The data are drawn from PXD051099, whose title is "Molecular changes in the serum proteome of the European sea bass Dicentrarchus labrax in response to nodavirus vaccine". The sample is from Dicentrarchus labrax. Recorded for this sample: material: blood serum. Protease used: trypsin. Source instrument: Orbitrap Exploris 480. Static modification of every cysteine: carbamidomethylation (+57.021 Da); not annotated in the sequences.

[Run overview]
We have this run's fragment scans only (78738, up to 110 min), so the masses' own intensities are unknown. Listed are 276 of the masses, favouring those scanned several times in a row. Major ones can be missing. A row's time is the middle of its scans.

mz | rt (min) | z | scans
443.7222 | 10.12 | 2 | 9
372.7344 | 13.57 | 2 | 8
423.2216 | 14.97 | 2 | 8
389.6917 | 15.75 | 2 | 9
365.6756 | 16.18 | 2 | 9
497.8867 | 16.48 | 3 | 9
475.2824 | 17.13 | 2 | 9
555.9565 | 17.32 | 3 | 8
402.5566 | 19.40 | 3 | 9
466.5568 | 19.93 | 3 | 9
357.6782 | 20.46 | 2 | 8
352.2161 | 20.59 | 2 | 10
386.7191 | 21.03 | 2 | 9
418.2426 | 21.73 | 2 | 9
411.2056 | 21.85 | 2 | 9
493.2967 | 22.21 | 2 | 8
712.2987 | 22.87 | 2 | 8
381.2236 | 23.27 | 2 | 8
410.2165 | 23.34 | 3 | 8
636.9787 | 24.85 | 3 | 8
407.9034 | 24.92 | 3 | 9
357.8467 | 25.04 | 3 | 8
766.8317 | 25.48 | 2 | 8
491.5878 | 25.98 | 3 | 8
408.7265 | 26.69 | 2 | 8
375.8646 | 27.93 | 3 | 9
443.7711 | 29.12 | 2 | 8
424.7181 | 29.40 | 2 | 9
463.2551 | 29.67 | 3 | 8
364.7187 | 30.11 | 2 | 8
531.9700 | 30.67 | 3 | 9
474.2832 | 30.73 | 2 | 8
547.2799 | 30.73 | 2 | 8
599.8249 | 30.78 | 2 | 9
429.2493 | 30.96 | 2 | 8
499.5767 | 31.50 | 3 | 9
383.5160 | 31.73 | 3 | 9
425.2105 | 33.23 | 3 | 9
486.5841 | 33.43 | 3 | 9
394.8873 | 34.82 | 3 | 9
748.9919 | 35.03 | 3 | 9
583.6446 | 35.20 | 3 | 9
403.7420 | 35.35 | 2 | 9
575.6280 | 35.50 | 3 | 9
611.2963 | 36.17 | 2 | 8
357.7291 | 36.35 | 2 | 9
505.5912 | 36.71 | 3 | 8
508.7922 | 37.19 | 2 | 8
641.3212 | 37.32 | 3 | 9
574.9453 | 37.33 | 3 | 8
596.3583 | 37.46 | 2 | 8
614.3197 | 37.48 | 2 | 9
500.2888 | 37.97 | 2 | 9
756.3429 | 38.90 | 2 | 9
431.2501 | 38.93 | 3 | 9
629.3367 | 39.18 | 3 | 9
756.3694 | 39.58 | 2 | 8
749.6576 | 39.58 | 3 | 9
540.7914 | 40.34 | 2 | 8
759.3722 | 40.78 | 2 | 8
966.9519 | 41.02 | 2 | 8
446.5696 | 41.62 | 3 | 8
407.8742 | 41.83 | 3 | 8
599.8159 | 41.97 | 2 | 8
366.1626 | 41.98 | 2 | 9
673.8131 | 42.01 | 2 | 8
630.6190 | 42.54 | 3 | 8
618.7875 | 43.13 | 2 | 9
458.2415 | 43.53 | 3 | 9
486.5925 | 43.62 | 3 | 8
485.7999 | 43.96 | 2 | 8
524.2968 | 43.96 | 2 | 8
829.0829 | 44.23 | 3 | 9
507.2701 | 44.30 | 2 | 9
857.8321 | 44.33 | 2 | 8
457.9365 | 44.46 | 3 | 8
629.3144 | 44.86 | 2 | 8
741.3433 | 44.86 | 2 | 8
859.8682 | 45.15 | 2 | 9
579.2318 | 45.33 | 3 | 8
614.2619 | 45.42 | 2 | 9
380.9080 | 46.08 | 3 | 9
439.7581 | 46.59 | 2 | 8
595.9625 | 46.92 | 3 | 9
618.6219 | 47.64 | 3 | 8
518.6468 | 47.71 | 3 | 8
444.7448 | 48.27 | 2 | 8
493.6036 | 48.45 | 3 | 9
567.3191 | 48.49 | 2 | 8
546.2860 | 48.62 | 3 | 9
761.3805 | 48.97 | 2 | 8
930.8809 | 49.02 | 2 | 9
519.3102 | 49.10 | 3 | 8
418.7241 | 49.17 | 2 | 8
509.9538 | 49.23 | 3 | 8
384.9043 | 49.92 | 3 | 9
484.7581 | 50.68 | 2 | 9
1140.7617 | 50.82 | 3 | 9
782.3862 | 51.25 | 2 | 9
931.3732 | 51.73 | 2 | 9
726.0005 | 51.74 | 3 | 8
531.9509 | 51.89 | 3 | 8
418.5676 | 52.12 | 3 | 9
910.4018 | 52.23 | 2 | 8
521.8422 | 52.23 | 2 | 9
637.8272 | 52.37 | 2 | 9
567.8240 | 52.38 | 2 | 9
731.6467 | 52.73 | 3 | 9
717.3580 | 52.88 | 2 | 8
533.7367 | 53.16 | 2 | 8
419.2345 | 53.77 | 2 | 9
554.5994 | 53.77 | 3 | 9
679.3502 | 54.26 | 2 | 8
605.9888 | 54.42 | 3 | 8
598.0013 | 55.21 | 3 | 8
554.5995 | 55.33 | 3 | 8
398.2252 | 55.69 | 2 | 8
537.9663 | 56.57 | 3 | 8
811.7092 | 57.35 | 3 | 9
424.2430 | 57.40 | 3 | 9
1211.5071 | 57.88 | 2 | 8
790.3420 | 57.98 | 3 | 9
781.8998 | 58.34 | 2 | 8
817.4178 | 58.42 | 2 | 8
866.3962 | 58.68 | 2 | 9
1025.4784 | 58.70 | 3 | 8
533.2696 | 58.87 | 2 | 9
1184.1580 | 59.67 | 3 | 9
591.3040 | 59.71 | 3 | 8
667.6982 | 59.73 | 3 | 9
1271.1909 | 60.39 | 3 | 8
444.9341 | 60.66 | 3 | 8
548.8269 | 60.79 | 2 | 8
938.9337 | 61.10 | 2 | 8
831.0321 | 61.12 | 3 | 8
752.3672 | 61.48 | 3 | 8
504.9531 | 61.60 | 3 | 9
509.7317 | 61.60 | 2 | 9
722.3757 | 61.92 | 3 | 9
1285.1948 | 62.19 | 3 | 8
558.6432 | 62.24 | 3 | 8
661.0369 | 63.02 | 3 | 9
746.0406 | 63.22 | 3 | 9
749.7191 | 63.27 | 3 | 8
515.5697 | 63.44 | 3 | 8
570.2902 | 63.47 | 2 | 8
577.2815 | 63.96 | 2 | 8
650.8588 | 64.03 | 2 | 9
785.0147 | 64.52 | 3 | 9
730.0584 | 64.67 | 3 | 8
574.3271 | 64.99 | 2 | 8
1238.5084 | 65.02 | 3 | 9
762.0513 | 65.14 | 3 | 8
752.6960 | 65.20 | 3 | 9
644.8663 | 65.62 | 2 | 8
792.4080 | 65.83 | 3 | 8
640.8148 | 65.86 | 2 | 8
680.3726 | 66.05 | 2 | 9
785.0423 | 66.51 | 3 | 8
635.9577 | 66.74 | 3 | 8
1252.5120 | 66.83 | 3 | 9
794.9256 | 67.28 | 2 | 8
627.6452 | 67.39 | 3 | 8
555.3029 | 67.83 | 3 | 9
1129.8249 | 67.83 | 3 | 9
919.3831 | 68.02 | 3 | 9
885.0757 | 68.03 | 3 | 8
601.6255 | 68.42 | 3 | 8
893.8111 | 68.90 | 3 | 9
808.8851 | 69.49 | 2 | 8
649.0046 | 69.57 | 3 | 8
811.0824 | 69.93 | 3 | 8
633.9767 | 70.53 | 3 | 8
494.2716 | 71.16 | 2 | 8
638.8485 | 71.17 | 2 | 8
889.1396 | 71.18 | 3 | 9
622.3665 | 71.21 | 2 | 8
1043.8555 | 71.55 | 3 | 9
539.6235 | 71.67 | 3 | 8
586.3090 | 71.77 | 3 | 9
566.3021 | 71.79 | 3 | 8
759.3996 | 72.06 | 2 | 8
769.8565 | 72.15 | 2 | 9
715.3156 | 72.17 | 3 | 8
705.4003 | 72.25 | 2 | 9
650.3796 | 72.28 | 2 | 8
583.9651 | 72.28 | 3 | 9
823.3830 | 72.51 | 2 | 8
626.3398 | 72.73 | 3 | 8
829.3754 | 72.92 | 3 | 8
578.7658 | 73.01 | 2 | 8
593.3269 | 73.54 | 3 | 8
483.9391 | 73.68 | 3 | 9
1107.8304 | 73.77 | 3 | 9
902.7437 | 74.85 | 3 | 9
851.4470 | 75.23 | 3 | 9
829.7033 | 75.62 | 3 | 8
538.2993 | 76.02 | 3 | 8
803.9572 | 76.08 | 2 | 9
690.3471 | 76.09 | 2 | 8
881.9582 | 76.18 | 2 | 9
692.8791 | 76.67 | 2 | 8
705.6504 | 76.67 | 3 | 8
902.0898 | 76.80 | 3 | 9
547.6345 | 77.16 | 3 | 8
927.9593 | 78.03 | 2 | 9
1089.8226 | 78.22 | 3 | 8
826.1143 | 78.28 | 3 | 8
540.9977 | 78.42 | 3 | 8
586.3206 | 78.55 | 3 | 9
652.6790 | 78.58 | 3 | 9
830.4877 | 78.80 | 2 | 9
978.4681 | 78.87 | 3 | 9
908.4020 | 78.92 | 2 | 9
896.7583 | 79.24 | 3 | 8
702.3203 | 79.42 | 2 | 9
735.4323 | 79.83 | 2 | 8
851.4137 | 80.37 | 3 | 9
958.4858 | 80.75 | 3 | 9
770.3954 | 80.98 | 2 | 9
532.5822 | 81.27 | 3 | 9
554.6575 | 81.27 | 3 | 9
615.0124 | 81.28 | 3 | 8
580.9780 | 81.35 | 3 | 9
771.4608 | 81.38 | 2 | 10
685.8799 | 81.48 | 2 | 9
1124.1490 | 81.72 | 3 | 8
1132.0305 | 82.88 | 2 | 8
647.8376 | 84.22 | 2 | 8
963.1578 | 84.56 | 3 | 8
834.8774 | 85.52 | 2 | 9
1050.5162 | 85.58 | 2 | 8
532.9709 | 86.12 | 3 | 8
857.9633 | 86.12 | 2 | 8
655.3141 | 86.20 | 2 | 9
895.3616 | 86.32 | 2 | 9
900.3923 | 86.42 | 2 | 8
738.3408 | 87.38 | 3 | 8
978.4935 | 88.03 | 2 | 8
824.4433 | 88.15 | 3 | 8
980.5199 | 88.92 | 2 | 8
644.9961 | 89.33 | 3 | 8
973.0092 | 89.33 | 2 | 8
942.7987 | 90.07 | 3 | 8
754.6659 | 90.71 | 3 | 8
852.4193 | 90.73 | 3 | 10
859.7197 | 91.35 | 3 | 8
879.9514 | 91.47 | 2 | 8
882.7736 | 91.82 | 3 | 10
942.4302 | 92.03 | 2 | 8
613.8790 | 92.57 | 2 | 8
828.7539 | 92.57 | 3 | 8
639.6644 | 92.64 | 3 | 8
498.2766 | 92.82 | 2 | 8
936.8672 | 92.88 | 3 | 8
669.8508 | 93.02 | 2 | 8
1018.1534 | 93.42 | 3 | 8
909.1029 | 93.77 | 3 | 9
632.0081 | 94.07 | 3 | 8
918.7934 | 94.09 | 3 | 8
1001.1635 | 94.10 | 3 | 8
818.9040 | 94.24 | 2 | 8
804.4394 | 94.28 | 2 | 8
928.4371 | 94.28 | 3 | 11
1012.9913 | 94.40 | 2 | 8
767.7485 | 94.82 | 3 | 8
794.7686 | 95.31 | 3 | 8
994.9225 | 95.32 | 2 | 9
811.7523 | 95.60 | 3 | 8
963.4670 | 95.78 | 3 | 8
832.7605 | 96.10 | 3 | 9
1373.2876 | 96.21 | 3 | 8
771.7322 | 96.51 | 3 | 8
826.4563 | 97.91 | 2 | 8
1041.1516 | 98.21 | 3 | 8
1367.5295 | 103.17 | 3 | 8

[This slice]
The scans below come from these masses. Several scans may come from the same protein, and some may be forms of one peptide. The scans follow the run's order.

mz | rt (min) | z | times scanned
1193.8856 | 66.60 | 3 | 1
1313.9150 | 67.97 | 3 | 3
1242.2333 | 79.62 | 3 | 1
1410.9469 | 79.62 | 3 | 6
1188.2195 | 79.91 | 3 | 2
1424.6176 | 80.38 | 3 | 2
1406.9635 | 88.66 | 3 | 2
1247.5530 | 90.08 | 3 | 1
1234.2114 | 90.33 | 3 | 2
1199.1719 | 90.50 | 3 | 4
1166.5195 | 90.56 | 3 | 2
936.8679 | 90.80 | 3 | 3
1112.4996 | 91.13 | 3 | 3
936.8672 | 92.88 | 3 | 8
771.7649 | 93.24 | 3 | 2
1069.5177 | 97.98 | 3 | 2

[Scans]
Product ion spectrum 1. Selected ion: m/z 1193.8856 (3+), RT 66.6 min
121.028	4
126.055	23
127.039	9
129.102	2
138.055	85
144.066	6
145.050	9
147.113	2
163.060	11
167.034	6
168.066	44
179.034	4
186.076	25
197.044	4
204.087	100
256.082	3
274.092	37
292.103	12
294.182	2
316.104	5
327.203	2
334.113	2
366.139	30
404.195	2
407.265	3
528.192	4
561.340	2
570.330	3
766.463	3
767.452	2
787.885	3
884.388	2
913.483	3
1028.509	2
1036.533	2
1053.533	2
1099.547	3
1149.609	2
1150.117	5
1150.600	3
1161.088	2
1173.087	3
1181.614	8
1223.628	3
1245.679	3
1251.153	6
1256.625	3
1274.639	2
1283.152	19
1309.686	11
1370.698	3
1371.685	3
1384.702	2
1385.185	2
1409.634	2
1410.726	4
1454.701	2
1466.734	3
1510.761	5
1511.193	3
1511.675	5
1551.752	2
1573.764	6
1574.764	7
Labelled peaks: HexNAc = 204.087 | HexNAc fragment = 138.055 | HexNAc-2H2O = 168.066 | HexHexNAc = 366.139 | HexNAc-H2O = 186.076 | Y1++ = 1283.152 | y11 = 1309.686 | Y0++ = 1181.614 | HexNAc fragment = 144.066 | Hex2HexNAc = 528.192 | y12 = 1410.726 | y3 = 407.265 | y4 = 570.330 | y7 = 913.483 | b10 = 1150.600 | y9 = 1099.547 | b11-H2O = 1245.679 | b9 = 1053.533 | y1-H2O = 129.102 | y8 = 1028.509 | Y2++ = 1384.702 | y2 = 294.182 | b5 = 561.340 | y1 = 147.113
Best hit: VKAVYYNNTPIADM(ox)PVYLFK carrying about 1216 Da of N-glycan of unsettled composition, taking the precursor as the M+1 isotope peak
Estimated probability: 0.90
Next best: none found
Source protein: a variant or close relative of Alpha-2-macroglobulin (LOC127362165, A0A8P4G730)

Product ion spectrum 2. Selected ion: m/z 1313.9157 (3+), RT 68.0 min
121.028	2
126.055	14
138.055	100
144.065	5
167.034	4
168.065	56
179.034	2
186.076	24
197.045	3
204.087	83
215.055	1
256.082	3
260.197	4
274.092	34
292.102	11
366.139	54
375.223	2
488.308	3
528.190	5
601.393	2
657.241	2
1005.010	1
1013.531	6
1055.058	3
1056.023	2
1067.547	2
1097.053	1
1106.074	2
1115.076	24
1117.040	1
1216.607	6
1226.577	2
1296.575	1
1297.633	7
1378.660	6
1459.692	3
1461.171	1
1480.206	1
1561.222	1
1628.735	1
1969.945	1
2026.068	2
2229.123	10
Labelled peaks: HexNAc fragment = 138.055 | HexNAc = 204.087 | HexNAc-2H2O = 168.065 | HexHexNAc = 366.139 | NeuAc-H2O = 274.092 | HexNAc-H2O = 186.076 | Y1++ = 1115.076 | NeuAc = 292.102 | Y1 = 2229.123 | Y3++ = 1297.633 | Y2++ = 1216.607 | Y4++ = 1378.660 | Y0++ = 1013.531 | HexNAc fragment = 144.065 | Hex2HexNAc = 528.190 | y2 = 260.197 | y4 = 488.308 | Y5++ = 1459.692 | y5 = 601.393 | HexHexNAcNeuAc = 657.241 | Y0 = 2026.068 | y3 = 375.223
Best hit: SLYSGKEN(HexNAc4Hex5NeuAc1)TTNMVILDIK
Estimated probability: 0.90
Next best: none found
Source protein: a variant or close relative of Alpha-2-macroglobulin (LOC127362165, A0A8P4G730)

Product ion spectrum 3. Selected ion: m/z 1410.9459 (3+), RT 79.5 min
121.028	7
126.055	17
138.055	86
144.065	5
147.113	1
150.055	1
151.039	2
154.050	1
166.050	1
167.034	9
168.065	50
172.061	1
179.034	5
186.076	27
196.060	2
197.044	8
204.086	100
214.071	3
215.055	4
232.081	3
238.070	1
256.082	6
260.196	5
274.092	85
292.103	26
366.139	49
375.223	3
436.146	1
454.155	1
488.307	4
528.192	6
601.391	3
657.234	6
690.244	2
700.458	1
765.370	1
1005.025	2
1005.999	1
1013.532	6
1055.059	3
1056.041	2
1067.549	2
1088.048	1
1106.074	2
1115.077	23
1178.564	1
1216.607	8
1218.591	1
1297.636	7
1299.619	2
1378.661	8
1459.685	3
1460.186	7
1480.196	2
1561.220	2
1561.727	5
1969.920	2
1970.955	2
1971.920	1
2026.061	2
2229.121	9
Labelled peaks: HexNAc = 204.086 | HexNAc fragment = 138.055 | NeuAc-H2O = 274.092 | HexNAc-2H2O = 168.065 | HexHexNAc = 366.139 | HexNAc-H2O = 186.076 | NeuAc = 292.103 | Y1++ = 1115.077 | Y1 = 2229.121 | Y4++ = 1378.661 | Y2++ = 1216.607 | Y5++ iso1 = 1460.186 | Y3++ = 1297.636 | HexHexNAcNeuAc = 657.234 | Hex2HexNAc = 528.192 | Y0++ = 1013.532 | y2 = 260.196 | HexNAc fragment = 144.065 | y4 = 488.307 | Y5++ = 1459.685 | y5 = 601.391 | y3 = 375.223 | Y0 = 2026.061 | y1 = 147.113 | b7 = 765.370 | y6 = 700.458
Best hit: SLYSGKEN(HexNAc4Hex5NeuAc2)TTNMVILDIK
Estimated probability: 0.90
Next best: none found
Source protein: a variant or close relative of Alpha-2-macroglobulin (LOC127362165, A0A8P4G730)

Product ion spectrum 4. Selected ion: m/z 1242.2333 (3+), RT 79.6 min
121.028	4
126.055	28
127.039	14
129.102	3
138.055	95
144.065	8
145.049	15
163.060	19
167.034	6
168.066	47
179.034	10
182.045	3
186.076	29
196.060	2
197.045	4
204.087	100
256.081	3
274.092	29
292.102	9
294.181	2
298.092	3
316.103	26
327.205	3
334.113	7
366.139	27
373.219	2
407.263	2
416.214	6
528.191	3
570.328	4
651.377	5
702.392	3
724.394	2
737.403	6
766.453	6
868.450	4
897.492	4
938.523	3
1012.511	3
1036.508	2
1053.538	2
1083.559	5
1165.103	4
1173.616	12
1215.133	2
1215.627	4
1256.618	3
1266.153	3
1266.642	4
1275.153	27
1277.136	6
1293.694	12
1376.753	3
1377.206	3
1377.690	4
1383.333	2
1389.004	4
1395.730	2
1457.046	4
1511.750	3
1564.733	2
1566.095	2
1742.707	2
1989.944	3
Labelled peaks: HexNAc = 204.087 | HexNAc fragment = 138.055 | HexNAc-2H2O = 168.066 | HexNAc-H2O = 186.076 | HexHexNAc = 366.139 | Y1++ = 1275.153 | Y0++ = 1173.616 | y11 = 1293.694 | HexNAc fragment = 144.065 | y6 = 766.453 | y9 = 1083.559 | y7 = 897.492 | y4 = 570.328 | y12-NH3 = 1377.690 | y12-H2O = 1376.753 | y1-H2O = 129.102 | Hex2HexNAc = 528.191 | y8 = 1012.511 | y2 = 294.181 | b9 = 1053.538 | y3 = 407.263 | b6 = 724.394 | b9-NH3 = 1036.508
Best hit: VKAVYYNNTPIADMPVYLFK carrying about 1378 Da of N-glycan of unsettled composition
Estimated probability: 0.90
Next best: none found
Source protein: a variant or close relative of Alpha-2-macroglobulin (LOC127362165, A0A8P4G730)

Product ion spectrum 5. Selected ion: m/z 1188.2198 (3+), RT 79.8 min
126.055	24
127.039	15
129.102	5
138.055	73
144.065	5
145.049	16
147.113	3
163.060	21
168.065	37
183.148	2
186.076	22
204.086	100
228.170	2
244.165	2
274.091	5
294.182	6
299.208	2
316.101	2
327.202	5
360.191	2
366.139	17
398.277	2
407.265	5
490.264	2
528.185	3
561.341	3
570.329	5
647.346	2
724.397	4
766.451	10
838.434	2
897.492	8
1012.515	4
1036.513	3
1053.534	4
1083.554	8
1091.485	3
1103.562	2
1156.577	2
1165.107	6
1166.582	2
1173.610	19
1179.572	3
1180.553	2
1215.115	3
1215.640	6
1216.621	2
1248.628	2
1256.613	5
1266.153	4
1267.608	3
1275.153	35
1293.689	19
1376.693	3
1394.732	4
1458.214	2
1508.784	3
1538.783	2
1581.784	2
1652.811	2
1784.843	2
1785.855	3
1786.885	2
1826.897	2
Labelled peaks: HexNAc = 204.086 | HexNAc fragment = 138.055 | HexNAc-2H2O = 168.065 | Y1++ = 1275.153 | HexNAc-H2O = 186.076 | y11 = 1293.689 | Y0++ = 1173.610 | HexHexNAc = 366.139 | y6 = 766.451 | y7 = 897.492 | y9 = 1083.554 | y2 = 294.182 | HexNAc fragment = 144.065 | y1-H2O = 129.102 | y4 = 570.329 | y3 = 407.265 | b6 = 724.397 | y8 = 1012.515 | b9 = 1053.534 | y12 = 1394.732 | b5 = 561.341 | Y2++ = 1376.693 | Hex2HexNAc = 528.185 | b9-NH3 = 1036.513 | y13 = 1508.784 | y1 = 147.113 | y11++ = 647.346 | int. PVY = 360.191 | b2 = 228.170 | b4 = 398.277 | b3 = 299.208
Best hit: VKAVYYNNTPIADMPVYLFK, glycosylated (about 1216 Da of glycan, composition uncertain)
Estimated probability: 0.90
Next best: none found
Source protein: a variant or close relative of Alpha-2-macroglobulin (LOC127362165, A0A8P4G730)

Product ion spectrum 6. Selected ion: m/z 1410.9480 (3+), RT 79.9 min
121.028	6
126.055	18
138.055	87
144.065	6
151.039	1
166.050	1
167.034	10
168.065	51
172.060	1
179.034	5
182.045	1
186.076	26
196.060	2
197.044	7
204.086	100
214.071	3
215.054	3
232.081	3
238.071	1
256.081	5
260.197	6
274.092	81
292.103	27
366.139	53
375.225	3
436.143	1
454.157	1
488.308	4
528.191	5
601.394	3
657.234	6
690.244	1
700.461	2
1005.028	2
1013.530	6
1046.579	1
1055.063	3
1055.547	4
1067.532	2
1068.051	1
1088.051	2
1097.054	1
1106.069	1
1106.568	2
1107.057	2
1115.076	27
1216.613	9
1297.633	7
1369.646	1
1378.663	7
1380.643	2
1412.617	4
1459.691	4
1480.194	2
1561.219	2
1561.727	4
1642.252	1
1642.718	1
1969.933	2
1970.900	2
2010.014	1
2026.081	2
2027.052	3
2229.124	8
Labelled peaks: HexNAc = 204.086 | HexNAc fragment = 138.055 | NeuAc-H2O = 274.092 | HexHexNAc = 366.139 | HexNAc-2H2O = 168.065 | NeuAc = 292.103 | Y1++ = 1115.076 | HexNAc-H2O = 186.076 | Y2++ = 1216.613 | Y1 = 2229.124 | Y4++ = 1378.663 | Y3++ = 1297.633 | Y0++ = 1013.530 | HexHexNAcNeuAc = 657.234 | HexNAc fragment = 144.065 | y2 = 260.197 | Hex2HexNAc = 528.191 | Y5++ = 1459.691 | y4 = 488.308 | y5 = 601.394 | y3 = 375.225 | y6 = 700.461
Best hit: SLYSGKEN(HexNAc4Hex5NeuAc2)TTNMVILDIK
Estimated probability: 0.90
Next best: none found
Source protein: a variant or close relative of Alpha-2-macroglobulin (LOC127362165, A0A8P4G730)

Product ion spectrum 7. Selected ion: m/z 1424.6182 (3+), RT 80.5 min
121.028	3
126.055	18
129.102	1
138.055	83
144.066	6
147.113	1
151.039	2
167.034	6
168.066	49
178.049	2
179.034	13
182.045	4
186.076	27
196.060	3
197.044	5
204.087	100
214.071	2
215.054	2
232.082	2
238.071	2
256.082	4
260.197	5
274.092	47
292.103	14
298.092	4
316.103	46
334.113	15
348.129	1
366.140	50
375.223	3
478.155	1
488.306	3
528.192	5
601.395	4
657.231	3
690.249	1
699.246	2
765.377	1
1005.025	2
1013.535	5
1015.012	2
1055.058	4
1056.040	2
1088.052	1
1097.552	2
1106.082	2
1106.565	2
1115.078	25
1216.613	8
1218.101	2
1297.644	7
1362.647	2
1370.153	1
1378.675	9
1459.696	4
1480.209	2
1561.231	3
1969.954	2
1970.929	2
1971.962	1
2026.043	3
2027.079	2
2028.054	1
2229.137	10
Labelled peaks: HexNAc = 204.087 | HexNAc fragment = 138.055 | HexHexNAc = 366.140 | HexNAc-2H2O = 168.066 | NeuAc-H2O = 274.092 | HexNAc-H2O = 186.076 | Y1++ = 1115.078 | NeuAc = 292.103 | Y1 = 2229.137 | Y4++ = 1378.675 | Y2++ = 1216.613 | Y3++ = 1297.644 | HexNAc fragment = 144.066 | Y0++ = 1013.535 | y2 = 260.197 | Hex2HexNAc = 528.192 | Y5++ = 1459.696 | y5 = 601.395 | HexHexNAcNeuAc = 657.231 | Y0 = 2026.043 | y4 = 488.306 | y3 = 375.223 | b7 = 765.377 | y1 = 147.113 | y1-H2O = 129.102
Best hit: SLYSGKEN(HexNAc5Hex4NeuAc2)TTNMVILDIK
Estimated probability: 0.90
Next best: none found
Source protein: a variant or close relative of Alpha-2-macroglobulin (LOC127362165, A0A8P4G730)

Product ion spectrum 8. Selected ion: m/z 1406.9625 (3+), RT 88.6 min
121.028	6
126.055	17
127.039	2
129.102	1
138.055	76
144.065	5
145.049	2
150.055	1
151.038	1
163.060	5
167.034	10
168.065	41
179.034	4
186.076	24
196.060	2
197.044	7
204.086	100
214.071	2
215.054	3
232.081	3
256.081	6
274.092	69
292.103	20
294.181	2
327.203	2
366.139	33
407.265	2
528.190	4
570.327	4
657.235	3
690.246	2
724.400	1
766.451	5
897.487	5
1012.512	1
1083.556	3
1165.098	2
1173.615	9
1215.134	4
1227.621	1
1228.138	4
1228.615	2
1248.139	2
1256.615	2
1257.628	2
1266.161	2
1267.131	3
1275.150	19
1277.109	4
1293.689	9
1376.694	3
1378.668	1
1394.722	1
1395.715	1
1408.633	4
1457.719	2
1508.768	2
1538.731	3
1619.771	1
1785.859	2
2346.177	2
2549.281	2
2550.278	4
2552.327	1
Labelled peaks: HexNAc = 204.086 | HexNAc fragment = 138.055 | NeuAc-H2O = 274.092 | HexNAc-2H2O = 168.065 | HexHexNAc = 366.139 | HexNAc-H2O = 186.076 | NeuAc = 292.103 | Y1++ = 1275.150 | Y0++ = 1173.615 | y11 = 1293.689 | y7 = 897.487 | HexNAc fragment = 144.065 | y6 = 766.451 | Hex2HexNAc = 528.190 | Y1 iso1 = 2550.278 | y4 = 570.327 | HexHexNAcNeuAc = 657.235 | Y2++ = 1376.694 | y9 = 1083.556 | Y4++ = 1538.731 | Y3++ = 1457.719 | Y1 = 2549.281 | y3 = 407.265 | y13 = 1508.768 | y2 = 294.181 | Y0 = 2346.177 | y15 = 1785.859 | y12 iso1 = 1395.715 | y8 = 1012.512 | y12 = 1394.722 | b6 = 724.400 | Y5++ = 1619.771 | y1-H2O = 129.102
Best hit: VKAVYYN(HexNAc3Hex6NeuAc1)NTPIADMPVYLFK
Estimated probability: 0.90
Next best: none found
Source protein: a variant or close relative of Alpha-2-macroglobulin (LOC127362165, A0A8P4G730)

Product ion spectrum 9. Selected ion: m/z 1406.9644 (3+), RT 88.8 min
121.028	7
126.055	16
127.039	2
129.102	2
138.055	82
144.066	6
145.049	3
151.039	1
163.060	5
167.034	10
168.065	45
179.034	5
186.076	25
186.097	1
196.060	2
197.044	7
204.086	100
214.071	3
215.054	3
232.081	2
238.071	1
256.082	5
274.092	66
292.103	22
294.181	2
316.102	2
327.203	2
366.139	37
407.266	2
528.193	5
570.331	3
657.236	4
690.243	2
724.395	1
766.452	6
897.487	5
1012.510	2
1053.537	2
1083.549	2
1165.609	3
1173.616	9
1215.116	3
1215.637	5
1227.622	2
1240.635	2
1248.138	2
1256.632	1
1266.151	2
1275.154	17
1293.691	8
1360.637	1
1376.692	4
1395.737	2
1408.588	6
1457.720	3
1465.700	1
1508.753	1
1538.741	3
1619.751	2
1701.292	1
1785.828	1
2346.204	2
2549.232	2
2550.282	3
Labelled peaks: HexNAc = 204.086 | HexNAc fragment = 138.055 | NeuAc-H2O = 274.092 | HexNAc-2H2O = 168.065 | HexHexNAc = 366.139 | HexNAc-H2O = 186.076 | NeuAc = 292.103 | Y1++ = 1275.154 | Y0++ = 1173.616 | y11 = 1293.691 | HexNAc fragment = 144.066 | y6 = 766.452 | y7 = 897.487 | Hex2HexNAc = 528.193 | Y2++ = 1376.692 | HexHexNAcNeuAc = 657.236 | y4 = 570.331 | Y3++ = 1457.720 | Y4++ = 1538.741 | y9 = 1083.549 | y3 = 407.266 | b9 = 1053.537 | y1-H2O = 129.102 | y2 = 294.181 | Y5++ = 1619.751 | Y0 = 2346.204 | y8 = 1012.510 | y13 = 1508.753 | b6 = 724.395
Best hit: VKAVYYN(HexNAc3Hex6NeuAc1)NTPIADMPVYLFK
Estimated probability: 0.90
Next best: none found
Source protein: a variant or close relative of Alpha-2-macroglobulin (LOC127362165, A0A8P4G730)

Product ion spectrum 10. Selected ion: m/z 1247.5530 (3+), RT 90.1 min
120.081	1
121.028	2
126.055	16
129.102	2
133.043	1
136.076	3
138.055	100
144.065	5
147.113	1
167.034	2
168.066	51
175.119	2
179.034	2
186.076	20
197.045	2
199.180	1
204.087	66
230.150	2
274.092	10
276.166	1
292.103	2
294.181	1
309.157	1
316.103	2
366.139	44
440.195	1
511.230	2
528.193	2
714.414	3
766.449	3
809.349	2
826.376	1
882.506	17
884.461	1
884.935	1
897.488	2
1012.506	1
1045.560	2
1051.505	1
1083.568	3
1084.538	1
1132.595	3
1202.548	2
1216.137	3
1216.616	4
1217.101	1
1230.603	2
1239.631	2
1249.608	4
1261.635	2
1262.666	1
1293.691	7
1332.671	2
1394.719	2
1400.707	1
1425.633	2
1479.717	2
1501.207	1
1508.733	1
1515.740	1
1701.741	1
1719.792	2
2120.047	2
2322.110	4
Labelled peaks: -
Best hit: no reliable match

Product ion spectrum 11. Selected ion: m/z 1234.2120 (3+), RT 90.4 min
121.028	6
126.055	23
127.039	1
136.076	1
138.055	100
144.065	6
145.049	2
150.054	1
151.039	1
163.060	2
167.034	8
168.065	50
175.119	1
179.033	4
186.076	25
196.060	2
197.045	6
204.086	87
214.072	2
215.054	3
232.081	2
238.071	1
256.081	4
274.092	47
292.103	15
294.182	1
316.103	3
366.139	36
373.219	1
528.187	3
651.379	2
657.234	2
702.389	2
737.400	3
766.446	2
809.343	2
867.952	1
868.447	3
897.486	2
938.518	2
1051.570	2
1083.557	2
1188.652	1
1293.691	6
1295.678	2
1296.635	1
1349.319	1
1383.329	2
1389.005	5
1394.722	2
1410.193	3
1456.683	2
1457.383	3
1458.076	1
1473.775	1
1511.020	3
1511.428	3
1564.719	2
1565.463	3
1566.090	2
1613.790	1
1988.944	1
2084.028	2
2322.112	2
Labelled peaks: -
Best hit: unknown

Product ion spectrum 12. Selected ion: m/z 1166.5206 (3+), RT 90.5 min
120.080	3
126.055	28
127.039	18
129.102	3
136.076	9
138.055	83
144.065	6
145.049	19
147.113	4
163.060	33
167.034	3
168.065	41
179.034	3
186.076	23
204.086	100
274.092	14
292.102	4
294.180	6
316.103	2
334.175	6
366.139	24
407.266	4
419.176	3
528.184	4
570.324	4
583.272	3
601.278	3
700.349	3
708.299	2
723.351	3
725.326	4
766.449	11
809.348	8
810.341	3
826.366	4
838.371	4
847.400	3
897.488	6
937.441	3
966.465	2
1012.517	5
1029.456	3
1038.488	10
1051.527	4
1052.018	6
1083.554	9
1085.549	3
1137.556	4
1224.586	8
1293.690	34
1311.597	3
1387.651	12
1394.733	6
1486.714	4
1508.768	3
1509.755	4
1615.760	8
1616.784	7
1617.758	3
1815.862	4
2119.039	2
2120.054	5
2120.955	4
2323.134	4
Labelled peaks: -
Best hit: unassigned

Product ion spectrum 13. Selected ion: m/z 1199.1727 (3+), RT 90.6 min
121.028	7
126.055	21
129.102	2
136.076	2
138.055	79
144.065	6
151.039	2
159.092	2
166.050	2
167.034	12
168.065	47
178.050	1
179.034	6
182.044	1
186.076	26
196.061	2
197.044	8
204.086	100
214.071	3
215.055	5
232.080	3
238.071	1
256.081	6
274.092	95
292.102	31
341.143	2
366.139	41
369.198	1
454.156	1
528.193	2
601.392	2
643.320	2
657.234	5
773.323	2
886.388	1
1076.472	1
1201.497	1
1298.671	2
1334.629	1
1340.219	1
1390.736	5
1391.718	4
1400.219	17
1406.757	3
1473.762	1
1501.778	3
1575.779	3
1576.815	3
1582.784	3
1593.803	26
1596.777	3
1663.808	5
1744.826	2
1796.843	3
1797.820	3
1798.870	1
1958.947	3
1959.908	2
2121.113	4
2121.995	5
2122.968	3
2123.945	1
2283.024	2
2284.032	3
Labelled peaks: -
Best hit: no confident match

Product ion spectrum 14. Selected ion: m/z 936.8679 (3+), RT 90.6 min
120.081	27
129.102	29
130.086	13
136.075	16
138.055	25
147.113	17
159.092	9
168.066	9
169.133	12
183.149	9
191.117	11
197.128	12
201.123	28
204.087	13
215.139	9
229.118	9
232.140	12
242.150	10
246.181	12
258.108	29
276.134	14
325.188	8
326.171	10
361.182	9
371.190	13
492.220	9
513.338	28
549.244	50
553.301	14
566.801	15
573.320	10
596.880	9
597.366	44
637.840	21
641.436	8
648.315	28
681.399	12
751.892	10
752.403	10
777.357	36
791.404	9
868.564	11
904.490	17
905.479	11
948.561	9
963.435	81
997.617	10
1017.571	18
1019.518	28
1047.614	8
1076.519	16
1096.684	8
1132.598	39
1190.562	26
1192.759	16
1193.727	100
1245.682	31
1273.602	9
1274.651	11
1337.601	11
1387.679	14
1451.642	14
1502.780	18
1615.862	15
Labelled peaks: y11 = 1193.727 | y11++ = 597.366 | b10 = 1132.598 | b11 = 1245.682 | y1-H2O = 129.102 | b9 = 1019.518 | y5 = 513.338 | a2 = 201.123 | b13 = 1502.780 | y1 = 147.113 | b14 = 1615.862 | b10++ = 566.801 | b5 = 553.301 | int. IQE = 371.190 | y1-NH3 = 130.086 | y2 = 246.181 | y8 = 868.564 | y9 = 997.617 | b3 = 326.171 | b13++ = 751.892 | b2 = 229.118 | y6 = 641.436 | y10 = 1096.684 | int. PIN = 325.188
Best hit: DIPINHSLELIQELPVQ(deam)NLKPAVVK
Estimated probability: 0.95
Next best: none found
Source protein: a variant or close relative of Alpha-2-macroglobulin (LOC127362165, A0A8P4G730)

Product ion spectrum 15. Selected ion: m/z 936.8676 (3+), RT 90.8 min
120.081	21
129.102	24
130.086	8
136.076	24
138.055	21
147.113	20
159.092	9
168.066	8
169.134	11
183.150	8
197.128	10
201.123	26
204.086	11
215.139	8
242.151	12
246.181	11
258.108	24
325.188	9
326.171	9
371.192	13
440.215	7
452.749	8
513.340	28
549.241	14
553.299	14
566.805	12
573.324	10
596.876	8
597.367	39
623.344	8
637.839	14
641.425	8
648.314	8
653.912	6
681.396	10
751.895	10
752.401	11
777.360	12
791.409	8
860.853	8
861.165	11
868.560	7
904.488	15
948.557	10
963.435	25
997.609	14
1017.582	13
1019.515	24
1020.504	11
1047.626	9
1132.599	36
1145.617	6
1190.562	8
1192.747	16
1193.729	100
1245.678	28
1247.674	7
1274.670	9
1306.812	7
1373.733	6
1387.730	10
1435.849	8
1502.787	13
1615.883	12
The same precursor as scan 14 and at about the same time. Shared peaks include scan 14's b14, y1, y2, y5, y8, y9, y11 and y11++.
Labelled peaks: y11 = 1193.729 | y11++ = 597.367 | b10 = 1132.599 | y5 = 513.340 | b11 = 1245.678 | a2 = 201.123 | y1-H2O = 129.102 | int. QE = 258.108 | b9 = 1019.515 | y1 = 147.113 | b5 = 553.299 | y9 = 997.609 | b13 = 1502.787 | int. IQE = 371.192 | int. IQ = 242.151 | b14 = 1615.883 | b10++ = 566.805 | b13++ iso1 = 752.401 | int. PV-CO = 169.134 | y2 = 246.181 | int. PV = 197.128 | b13++ = 751.895 | int. PVQ(deam)NLK = 681.396 | int. PIN = 325.188 | b3 = 326.171 | b11++ = 623.344 | y1-NH3 = 130.086 | y13 = 1435.849 | y12 = 1306.812 | y8 = 868.560 | int. PVQ(deam)N = 440.215 | y12++ = 653.912 | b12 = 1373.733
Best hit: DIPINHSLELIQELPVQ(deam)NLKPAVVK
Estimated probability: 0.95
Next best: none found
Source protein: a variant or close relative of Alpha-2-macroglobulin (LOC127362165, A0A8P4G730)

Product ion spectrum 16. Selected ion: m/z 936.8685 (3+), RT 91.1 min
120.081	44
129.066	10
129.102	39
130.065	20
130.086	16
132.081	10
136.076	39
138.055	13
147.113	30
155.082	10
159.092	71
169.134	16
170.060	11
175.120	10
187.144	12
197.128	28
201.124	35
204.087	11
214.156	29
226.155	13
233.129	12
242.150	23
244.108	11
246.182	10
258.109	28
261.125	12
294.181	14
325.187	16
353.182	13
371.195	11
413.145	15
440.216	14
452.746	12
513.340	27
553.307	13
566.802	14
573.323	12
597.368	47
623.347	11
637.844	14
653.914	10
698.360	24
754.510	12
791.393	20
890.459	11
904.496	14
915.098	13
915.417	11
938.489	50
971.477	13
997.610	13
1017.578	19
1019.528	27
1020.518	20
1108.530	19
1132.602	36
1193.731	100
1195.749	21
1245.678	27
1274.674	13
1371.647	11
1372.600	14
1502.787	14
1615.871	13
The same precursor as scan 14. A modification may sit on another residue here, which would move the fragments between the two sites. The peaks in common include that scan's b13, b14, y1, y2, y5, y9, y11 and y11++.
Labelled peaks: y11 = 1193.731 | y11++ = 597.368 | y1-H2O = 129.102 | b10 = 1132.602 | a2 = 201.124 | y1 = 147.113 | y5 = 513.340 | b11 = 1245.678 | b9 = 1019.528 | int. PIN = 325.187 | y1-NH3 = 130.086 | int. PVQN(deam) = 440.216 | b13 = 1502.787 | b10++ = 566.802 | y9 = 997.610 | int. IQE-H2O = 353.182 | b14 = 1615.871 | b5 = 553.307 | y7 = 754.510 | int. IQE = 371.195 | b11++ = 623.347 | b8 = 890.459 | y12++ = 653.914 | y2 = 246.182
Best hit: DIPINHSLELIQELPVQN(deam)LKPAVVK
Estimated probability: 0.65
Next best: DIPINHSLELIQELPVQ(deam)NLKPAVVK (0.30)
The site of the modification is ambiguous.
Source protein: a variant or close relative of Alpha-2-macroglobulin (LOC127362165, A0A8P4G730)

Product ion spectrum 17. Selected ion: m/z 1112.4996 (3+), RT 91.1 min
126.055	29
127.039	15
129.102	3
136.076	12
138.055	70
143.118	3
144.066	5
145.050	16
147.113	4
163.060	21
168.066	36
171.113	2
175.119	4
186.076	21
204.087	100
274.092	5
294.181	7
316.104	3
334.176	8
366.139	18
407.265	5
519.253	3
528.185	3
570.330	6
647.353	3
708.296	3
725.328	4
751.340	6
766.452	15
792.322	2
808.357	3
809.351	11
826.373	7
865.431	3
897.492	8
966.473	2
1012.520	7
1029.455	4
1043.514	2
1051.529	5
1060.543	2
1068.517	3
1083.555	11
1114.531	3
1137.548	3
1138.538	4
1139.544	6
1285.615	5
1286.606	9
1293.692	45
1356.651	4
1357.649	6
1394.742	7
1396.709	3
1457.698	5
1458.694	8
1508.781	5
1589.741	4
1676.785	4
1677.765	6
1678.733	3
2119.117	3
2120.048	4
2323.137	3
Labelled peaks: -
Best hit: unidentified

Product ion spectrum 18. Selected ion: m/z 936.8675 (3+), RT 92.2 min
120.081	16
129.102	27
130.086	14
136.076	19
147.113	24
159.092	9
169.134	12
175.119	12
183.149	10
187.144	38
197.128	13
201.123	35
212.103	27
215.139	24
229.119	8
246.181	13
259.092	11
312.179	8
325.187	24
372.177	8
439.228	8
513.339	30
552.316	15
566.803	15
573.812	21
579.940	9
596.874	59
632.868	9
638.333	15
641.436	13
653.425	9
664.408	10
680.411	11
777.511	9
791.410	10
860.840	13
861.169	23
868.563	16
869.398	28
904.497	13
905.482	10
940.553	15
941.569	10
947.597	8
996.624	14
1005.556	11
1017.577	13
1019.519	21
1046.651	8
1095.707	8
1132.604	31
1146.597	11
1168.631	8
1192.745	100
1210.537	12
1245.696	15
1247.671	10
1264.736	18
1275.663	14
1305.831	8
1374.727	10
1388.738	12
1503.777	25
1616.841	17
The same precursor as scan 15. A modification may sit on another residue here, which would move the fragments between the two sites. Recurring here: scan 15's b9, b10, b10++, b11, y1, y2, y5 and y8.
Labelled peaks: y11 = 1192.745 | y11++ = 596.874 | a2 = 201.123 | b10 = 1132.604 | y5 = 513.339 | y1-H2O = 129.102 | b13 = 1503.777 | y1 = 147.113 | int. PIN = 325.187 | b9 = 1019.519 | b14 = 1616.841 | y8 = 868.563 | b10++ = 566.803 | b11 = 1245.696 | int. PVQNL = 552.316 | y1-NH3 = 130.086 | y9 = 996.624 | y6 = 641.436 | int. PV = 197.128 | y2 = 246.181 | int. PV-CO = 169.134 | int. PVQNLK = 680.411 | int. Q(deam)E = 259.092 | b12 = 1374.727 | y12++ = 653.425 | int. PVQN = 439.228 | y10 = 1095.707 | b2 = 229.119 | int. IQ(deam)E = 372.177 | y12 = 1305.831
Best hit: DIPINHSLELIQ(deam)ELPVQNLKPAVVK
Estimated probability: 0.98
Next best: none found
Source protein: a variant or close relative of Alpha-2-macroglobulin (LOC127362165, A0A8P4G730)

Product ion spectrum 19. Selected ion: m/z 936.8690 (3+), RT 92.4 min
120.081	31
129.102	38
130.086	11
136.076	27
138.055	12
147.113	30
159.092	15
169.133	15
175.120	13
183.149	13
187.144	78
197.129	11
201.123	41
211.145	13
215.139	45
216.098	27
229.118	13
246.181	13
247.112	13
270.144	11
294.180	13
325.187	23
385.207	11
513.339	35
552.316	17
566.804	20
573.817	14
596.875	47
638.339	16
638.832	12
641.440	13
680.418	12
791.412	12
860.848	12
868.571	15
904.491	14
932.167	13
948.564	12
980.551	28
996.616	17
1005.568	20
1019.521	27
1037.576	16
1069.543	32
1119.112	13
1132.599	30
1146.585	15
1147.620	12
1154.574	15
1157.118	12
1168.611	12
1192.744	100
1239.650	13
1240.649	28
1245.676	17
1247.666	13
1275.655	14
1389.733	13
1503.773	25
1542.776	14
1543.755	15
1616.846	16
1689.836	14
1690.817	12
Same precursor as scan 14, but 2 min later. A modification may sit on another residue here, which would move the fragments between the two sites. The peaks in common include scan 14's b10, b10++, b11, y1, y2, y5, y6 and y8.
Labelled peaks: y11 = 1192.744 | y11++ = 596.875 | a2 = 201.123 | y1-H2O = 129.102 | y5 = 513.339 | b10 = 1132.599 | y1 = 147.113 | b9 = 1019.521 | b13 = 1503.773 | int. PIN = 325.187 | b10++ = 566.804 | y9 = 996.616 | int. PVQNL = 552.316 | b11 = 1245.676 | b14 = 1616.846 | y8 = 868.571 | y6 = 641.440 | y2 = 246.181 | b2 = 229.118 | y1-NH3 = 130.086
Best hit: DIPINHSLELIQ(deam)ELPVQNLKPAVVK
Estimated probability: 0.90
Next best: none found
Source protein: a variant or close relative of Alpha-2-macroglobulin (LOC127362165, A0A8P4G730)

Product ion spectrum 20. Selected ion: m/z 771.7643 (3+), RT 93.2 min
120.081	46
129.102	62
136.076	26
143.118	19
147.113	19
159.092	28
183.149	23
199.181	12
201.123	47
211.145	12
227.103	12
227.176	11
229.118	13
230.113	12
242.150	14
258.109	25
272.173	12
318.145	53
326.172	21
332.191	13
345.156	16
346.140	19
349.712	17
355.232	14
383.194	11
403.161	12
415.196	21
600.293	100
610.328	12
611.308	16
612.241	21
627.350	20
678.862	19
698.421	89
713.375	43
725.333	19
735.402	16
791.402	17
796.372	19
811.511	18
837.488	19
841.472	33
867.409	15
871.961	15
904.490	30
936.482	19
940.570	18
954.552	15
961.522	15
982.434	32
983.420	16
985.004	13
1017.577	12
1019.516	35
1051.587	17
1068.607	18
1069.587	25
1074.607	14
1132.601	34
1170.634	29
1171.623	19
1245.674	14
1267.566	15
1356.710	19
Relative to scan 18, the neutral mass is about 495.31 Da lighter. Recurring here: scan 18's b2, b9, b10, b11 and y1.
Labelled peaks: y6 = 698.421 | y1-H2O = 129.102 | a2 = 201.123 | b9 = 1019.516 | b10 = 1132.601 | b3 = 326.172 | b12-NH3 = 1356.710 | b12-NH3++ = 678.862 | y1 = 147.113 | y7 = 811.511 | y9 = 1068.607 | y6++ = 349.712 | y9-NH3 = 1051.587 | b17-H2O++ = 961.522 | int. LIQ = 355.232 | b11 = 1245.674 | b2 = 229.118
Best hit: DIPINHSLELIQELPVQNLK
Estimated probability: 0.90
Next best: none found
Source protein: a variant or close relative of Alpha-2-macroglobulin (LOC127362165, A0A8P4G730)

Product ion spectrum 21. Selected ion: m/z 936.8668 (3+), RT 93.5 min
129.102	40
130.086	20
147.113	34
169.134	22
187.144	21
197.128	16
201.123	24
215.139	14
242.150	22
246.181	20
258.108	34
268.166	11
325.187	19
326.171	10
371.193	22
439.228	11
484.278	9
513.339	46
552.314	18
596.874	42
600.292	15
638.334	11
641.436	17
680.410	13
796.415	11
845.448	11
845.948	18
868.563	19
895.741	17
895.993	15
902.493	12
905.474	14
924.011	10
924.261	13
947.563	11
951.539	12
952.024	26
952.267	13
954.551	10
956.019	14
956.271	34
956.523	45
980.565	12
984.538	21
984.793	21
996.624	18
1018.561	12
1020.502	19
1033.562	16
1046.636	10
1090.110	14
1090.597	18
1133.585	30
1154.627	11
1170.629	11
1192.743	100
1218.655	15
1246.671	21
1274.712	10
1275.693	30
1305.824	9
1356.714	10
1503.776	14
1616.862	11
The same precursor as scan 18. A modification may sit on another residue here, which would move the fragments between the two sites. Recurring here: scan 18's y2, y5, y6, y8, y9, y11, y11++ and y12.
Labelled peaks: y11 = 1192.743 | y5 = 513.339 | y11++ = 596.874 | y1-H2O = 129.102 | y1 = 147.113 | b10 = 1133.585 | a2 = 201.123 | int. IQE = 371.193 | b11 = 1246.671 | y2 = 246.181 | y1-NH3 = 130.086 | int. PVQ = 325.187 | b9 = 1020.502 | y8 = 868.563 | int. PVQNL = 552.314 | y9 = 996.624 | y6 = 641.436 | b13 = 1503.776 | int. PVQNLK = 680.410 | int. PVQN = 439.228 | b14 = 1616.862 | int. PAV = 268.166 | b3 = 326.171 | b12-H2O = 1356.714 | y12 = 1305.824 | int. ELIQ = 484.278
Best hit: DIPIN(deam)HSLELIQELPVQNLKPAVVK
Estimated probability: 0.90
Next best: none found
Source protein: a variant or close relative of Alpha-2-macroglobulin (LOC127362165, A0A8P4G730)

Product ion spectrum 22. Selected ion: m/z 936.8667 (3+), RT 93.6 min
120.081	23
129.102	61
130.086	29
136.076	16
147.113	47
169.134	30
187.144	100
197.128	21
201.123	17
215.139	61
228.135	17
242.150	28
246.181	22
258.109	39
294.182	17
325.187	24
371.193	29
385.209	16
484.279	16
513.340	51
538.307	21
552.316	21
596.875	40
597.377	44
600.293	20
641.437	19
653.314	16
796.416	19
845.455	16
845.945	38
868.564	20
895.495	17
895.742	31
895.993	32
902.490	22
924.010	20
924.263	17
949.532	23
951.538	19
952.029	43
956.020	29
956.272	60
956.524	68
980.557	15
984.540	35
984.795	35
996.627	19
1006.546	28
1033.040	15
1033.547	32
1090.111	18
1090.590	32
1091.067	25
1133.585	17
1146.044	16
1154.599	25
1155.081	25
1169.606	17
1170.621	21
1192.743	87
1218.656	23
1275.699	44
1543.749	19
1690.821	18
Same precursor as scan 21 and at about the same time. Shared peaks include that scan's y1, y2, y5, y6, y8, y9, y11 and y11++.
Labelled peaks: y11 = 1192.743 | y1-H2O = 129.102 | y5 = 513.340 | y1 = 147.113 | y11++ iso1 = 597.377 | y11++ = 596.875 | y1-NH3 = 130.086 | y2 = 246.181 | y8 = 868.564 | y9 = 996.627 | y6 = 641.437 | b10 = 1133.585 | a2 = 201.123
Best hit: DIPIN(deam)HSLELIQELPVQNLKPAVVK
Estimated probability: 0.75
Next best: other (0.25)
Source protein: a variant or close relative of Alpha-2-macroglobulin (LOC127362165, A0A8P4G730), if the peptide is right

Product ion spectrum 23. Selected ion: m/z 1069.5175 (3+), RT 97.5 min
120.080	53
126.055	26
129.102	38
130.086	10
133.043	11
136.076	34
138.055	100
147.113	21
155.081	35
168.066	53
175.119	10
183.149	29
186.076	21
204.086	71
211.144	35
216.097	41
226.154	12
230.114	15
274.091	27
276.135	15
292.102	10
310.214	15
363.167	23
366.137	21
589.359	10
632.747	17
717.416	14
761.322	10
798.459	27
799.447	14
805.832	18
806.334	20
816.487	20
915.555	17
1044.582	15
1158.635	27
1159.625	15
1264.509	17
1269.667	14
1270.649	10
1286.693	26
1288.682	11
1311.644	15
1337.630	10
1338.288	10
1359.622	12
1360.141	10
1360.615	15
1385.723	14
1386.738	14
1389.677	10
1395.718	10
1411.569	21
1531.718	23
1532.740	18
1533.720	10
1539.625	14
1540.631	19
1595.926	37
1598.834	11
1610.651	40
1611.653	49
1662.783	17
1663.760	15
Labelled peaks: F immonium = 120.080 | b14 iso1 = 1611.653 | b14 = 1610.651 | y1-H2O = 129.102 | y14 = 1595.926 | y10 = 1158.635 | y14++ = 798.459 | y11 = 1286.693 | y1 = 147.113 | b12 = 1411.569 | y7 = 816.487 | b14++ iso1 = 806.334 | b13 iso1 = 1540.631 | b14++ = 805.832 | b11 = 1264.509 | y8 = 915.555 | b11++ = 632.747 | y9 = 1044.582 | int. PLV = 310.214 | b13 = 1539.625 | y6 = 717.416 | y11-NH3 = 1269.667 | y7-NH3 = 799.447 | b24++ = 1359.622 | C(cam) immonium = 133.043 | y1-NH3 = 130.086 | y5 = 589.359
Best hit: TSSEAFHSCEQFQAPLVQNEVVQTLEVK via the M+1 peak
Estimated probability: 0.85
Next best: other (0.15)
Source protein: a variant or close relative of Alpha-2-macroglobulin (LOC127362165, A0A8P4G730)

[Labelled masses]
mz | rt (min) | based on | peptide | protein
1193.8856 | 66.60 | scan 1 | VKAVYYNNTPIADM(ox)PVYLFK with an N-glycan of about 1216 Da, composition not settled, taking the precursor as the M+1 isotope peak | a variant or close relative of Alpha-2-macroglobulin (A0A8P4G730)
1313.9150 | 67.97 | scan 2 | SLYSGKEN(HexNAc4Hex5NeuAc1)TTNMVILDIK | a variant or close relative of Alpha-2-macroglobulin (A0A8P4G730)
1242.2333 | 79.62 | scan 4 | VKAVYYNNTPIADMPVYLFK with an N-glycan of about 1378 Da, composition not settled | a variant or close relative of Alpha-2-macroglobulin (A0A8P4G730)
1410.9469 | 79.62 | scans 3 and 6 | SLYSGKEN(HexNAc4Hex5NeuAc2)TTNMVILDIK | a variant or close relative of Alpha-2-macroglobulin (A0A8P4G730)
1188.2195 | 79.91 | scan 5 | VKAVYYNNTPIADMPVYLFK with an N-glycan of about 1216 Da, composition not settled | a variant or close relative of Alpha-2-macroglobulin (A0A8P4G730)
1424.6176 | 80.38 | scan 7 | SLYSGKEN(HexNAc5Hex4NeuAc2)TTNMVILDIK | a variant or close relative of Alpha-2-macroglobulin (A0A8P4G730)
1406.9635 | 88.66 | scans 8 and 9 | VKAVYYN(HexNAc3Hex6NeuAc1)NTPIADMPVYLFK | a variant or close relative of Alpha-2-macroglobulin (A0A8P4G730)
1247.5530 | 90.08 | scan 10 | not assigned | -
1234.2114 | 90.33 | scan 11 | not assigned | -
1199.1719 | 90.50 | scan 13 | not assigned | -
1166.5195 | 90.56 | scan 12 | not assigned | -
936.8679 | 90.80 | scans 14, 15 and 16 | DIPINHSLELIQELPVQ(deam)NLKPAVVK | a variant or close relative of Alpha-2-macroglobulin (A0A8P4G730)
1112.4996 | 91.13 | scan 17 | not assigned | -
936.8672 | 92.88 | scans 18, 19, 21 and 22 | DIPINHSLELIQ(deam)ELPVQNLKPAVVK | a variant or close relative of Alpha-2-macroglobulin (A0A8P4G730)
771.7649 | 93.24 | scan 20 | DIPINHSLELIQELPVQNLK | a variant or close relative of Alpha-2-macroglobulin (A0A8P4G730)
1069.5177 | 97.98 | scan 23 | TSSEAFHSCEQFQAPLVQNEVVQTLEVK via the M+1 peak | a variant or close relative of Alpha-2-macroglobulin (A0A8P4G730)

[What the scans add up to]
- Scans 1, 2, 3, 4, 5, 6, 7, 8, 9, 14, 15, 16, 18, 19, 20, 21 and 23: 5 peptides of Alpha-2-macroglobulin (LOC127362165, A0A8P4G730) or of its close relatives. Scan 22 may belong here too.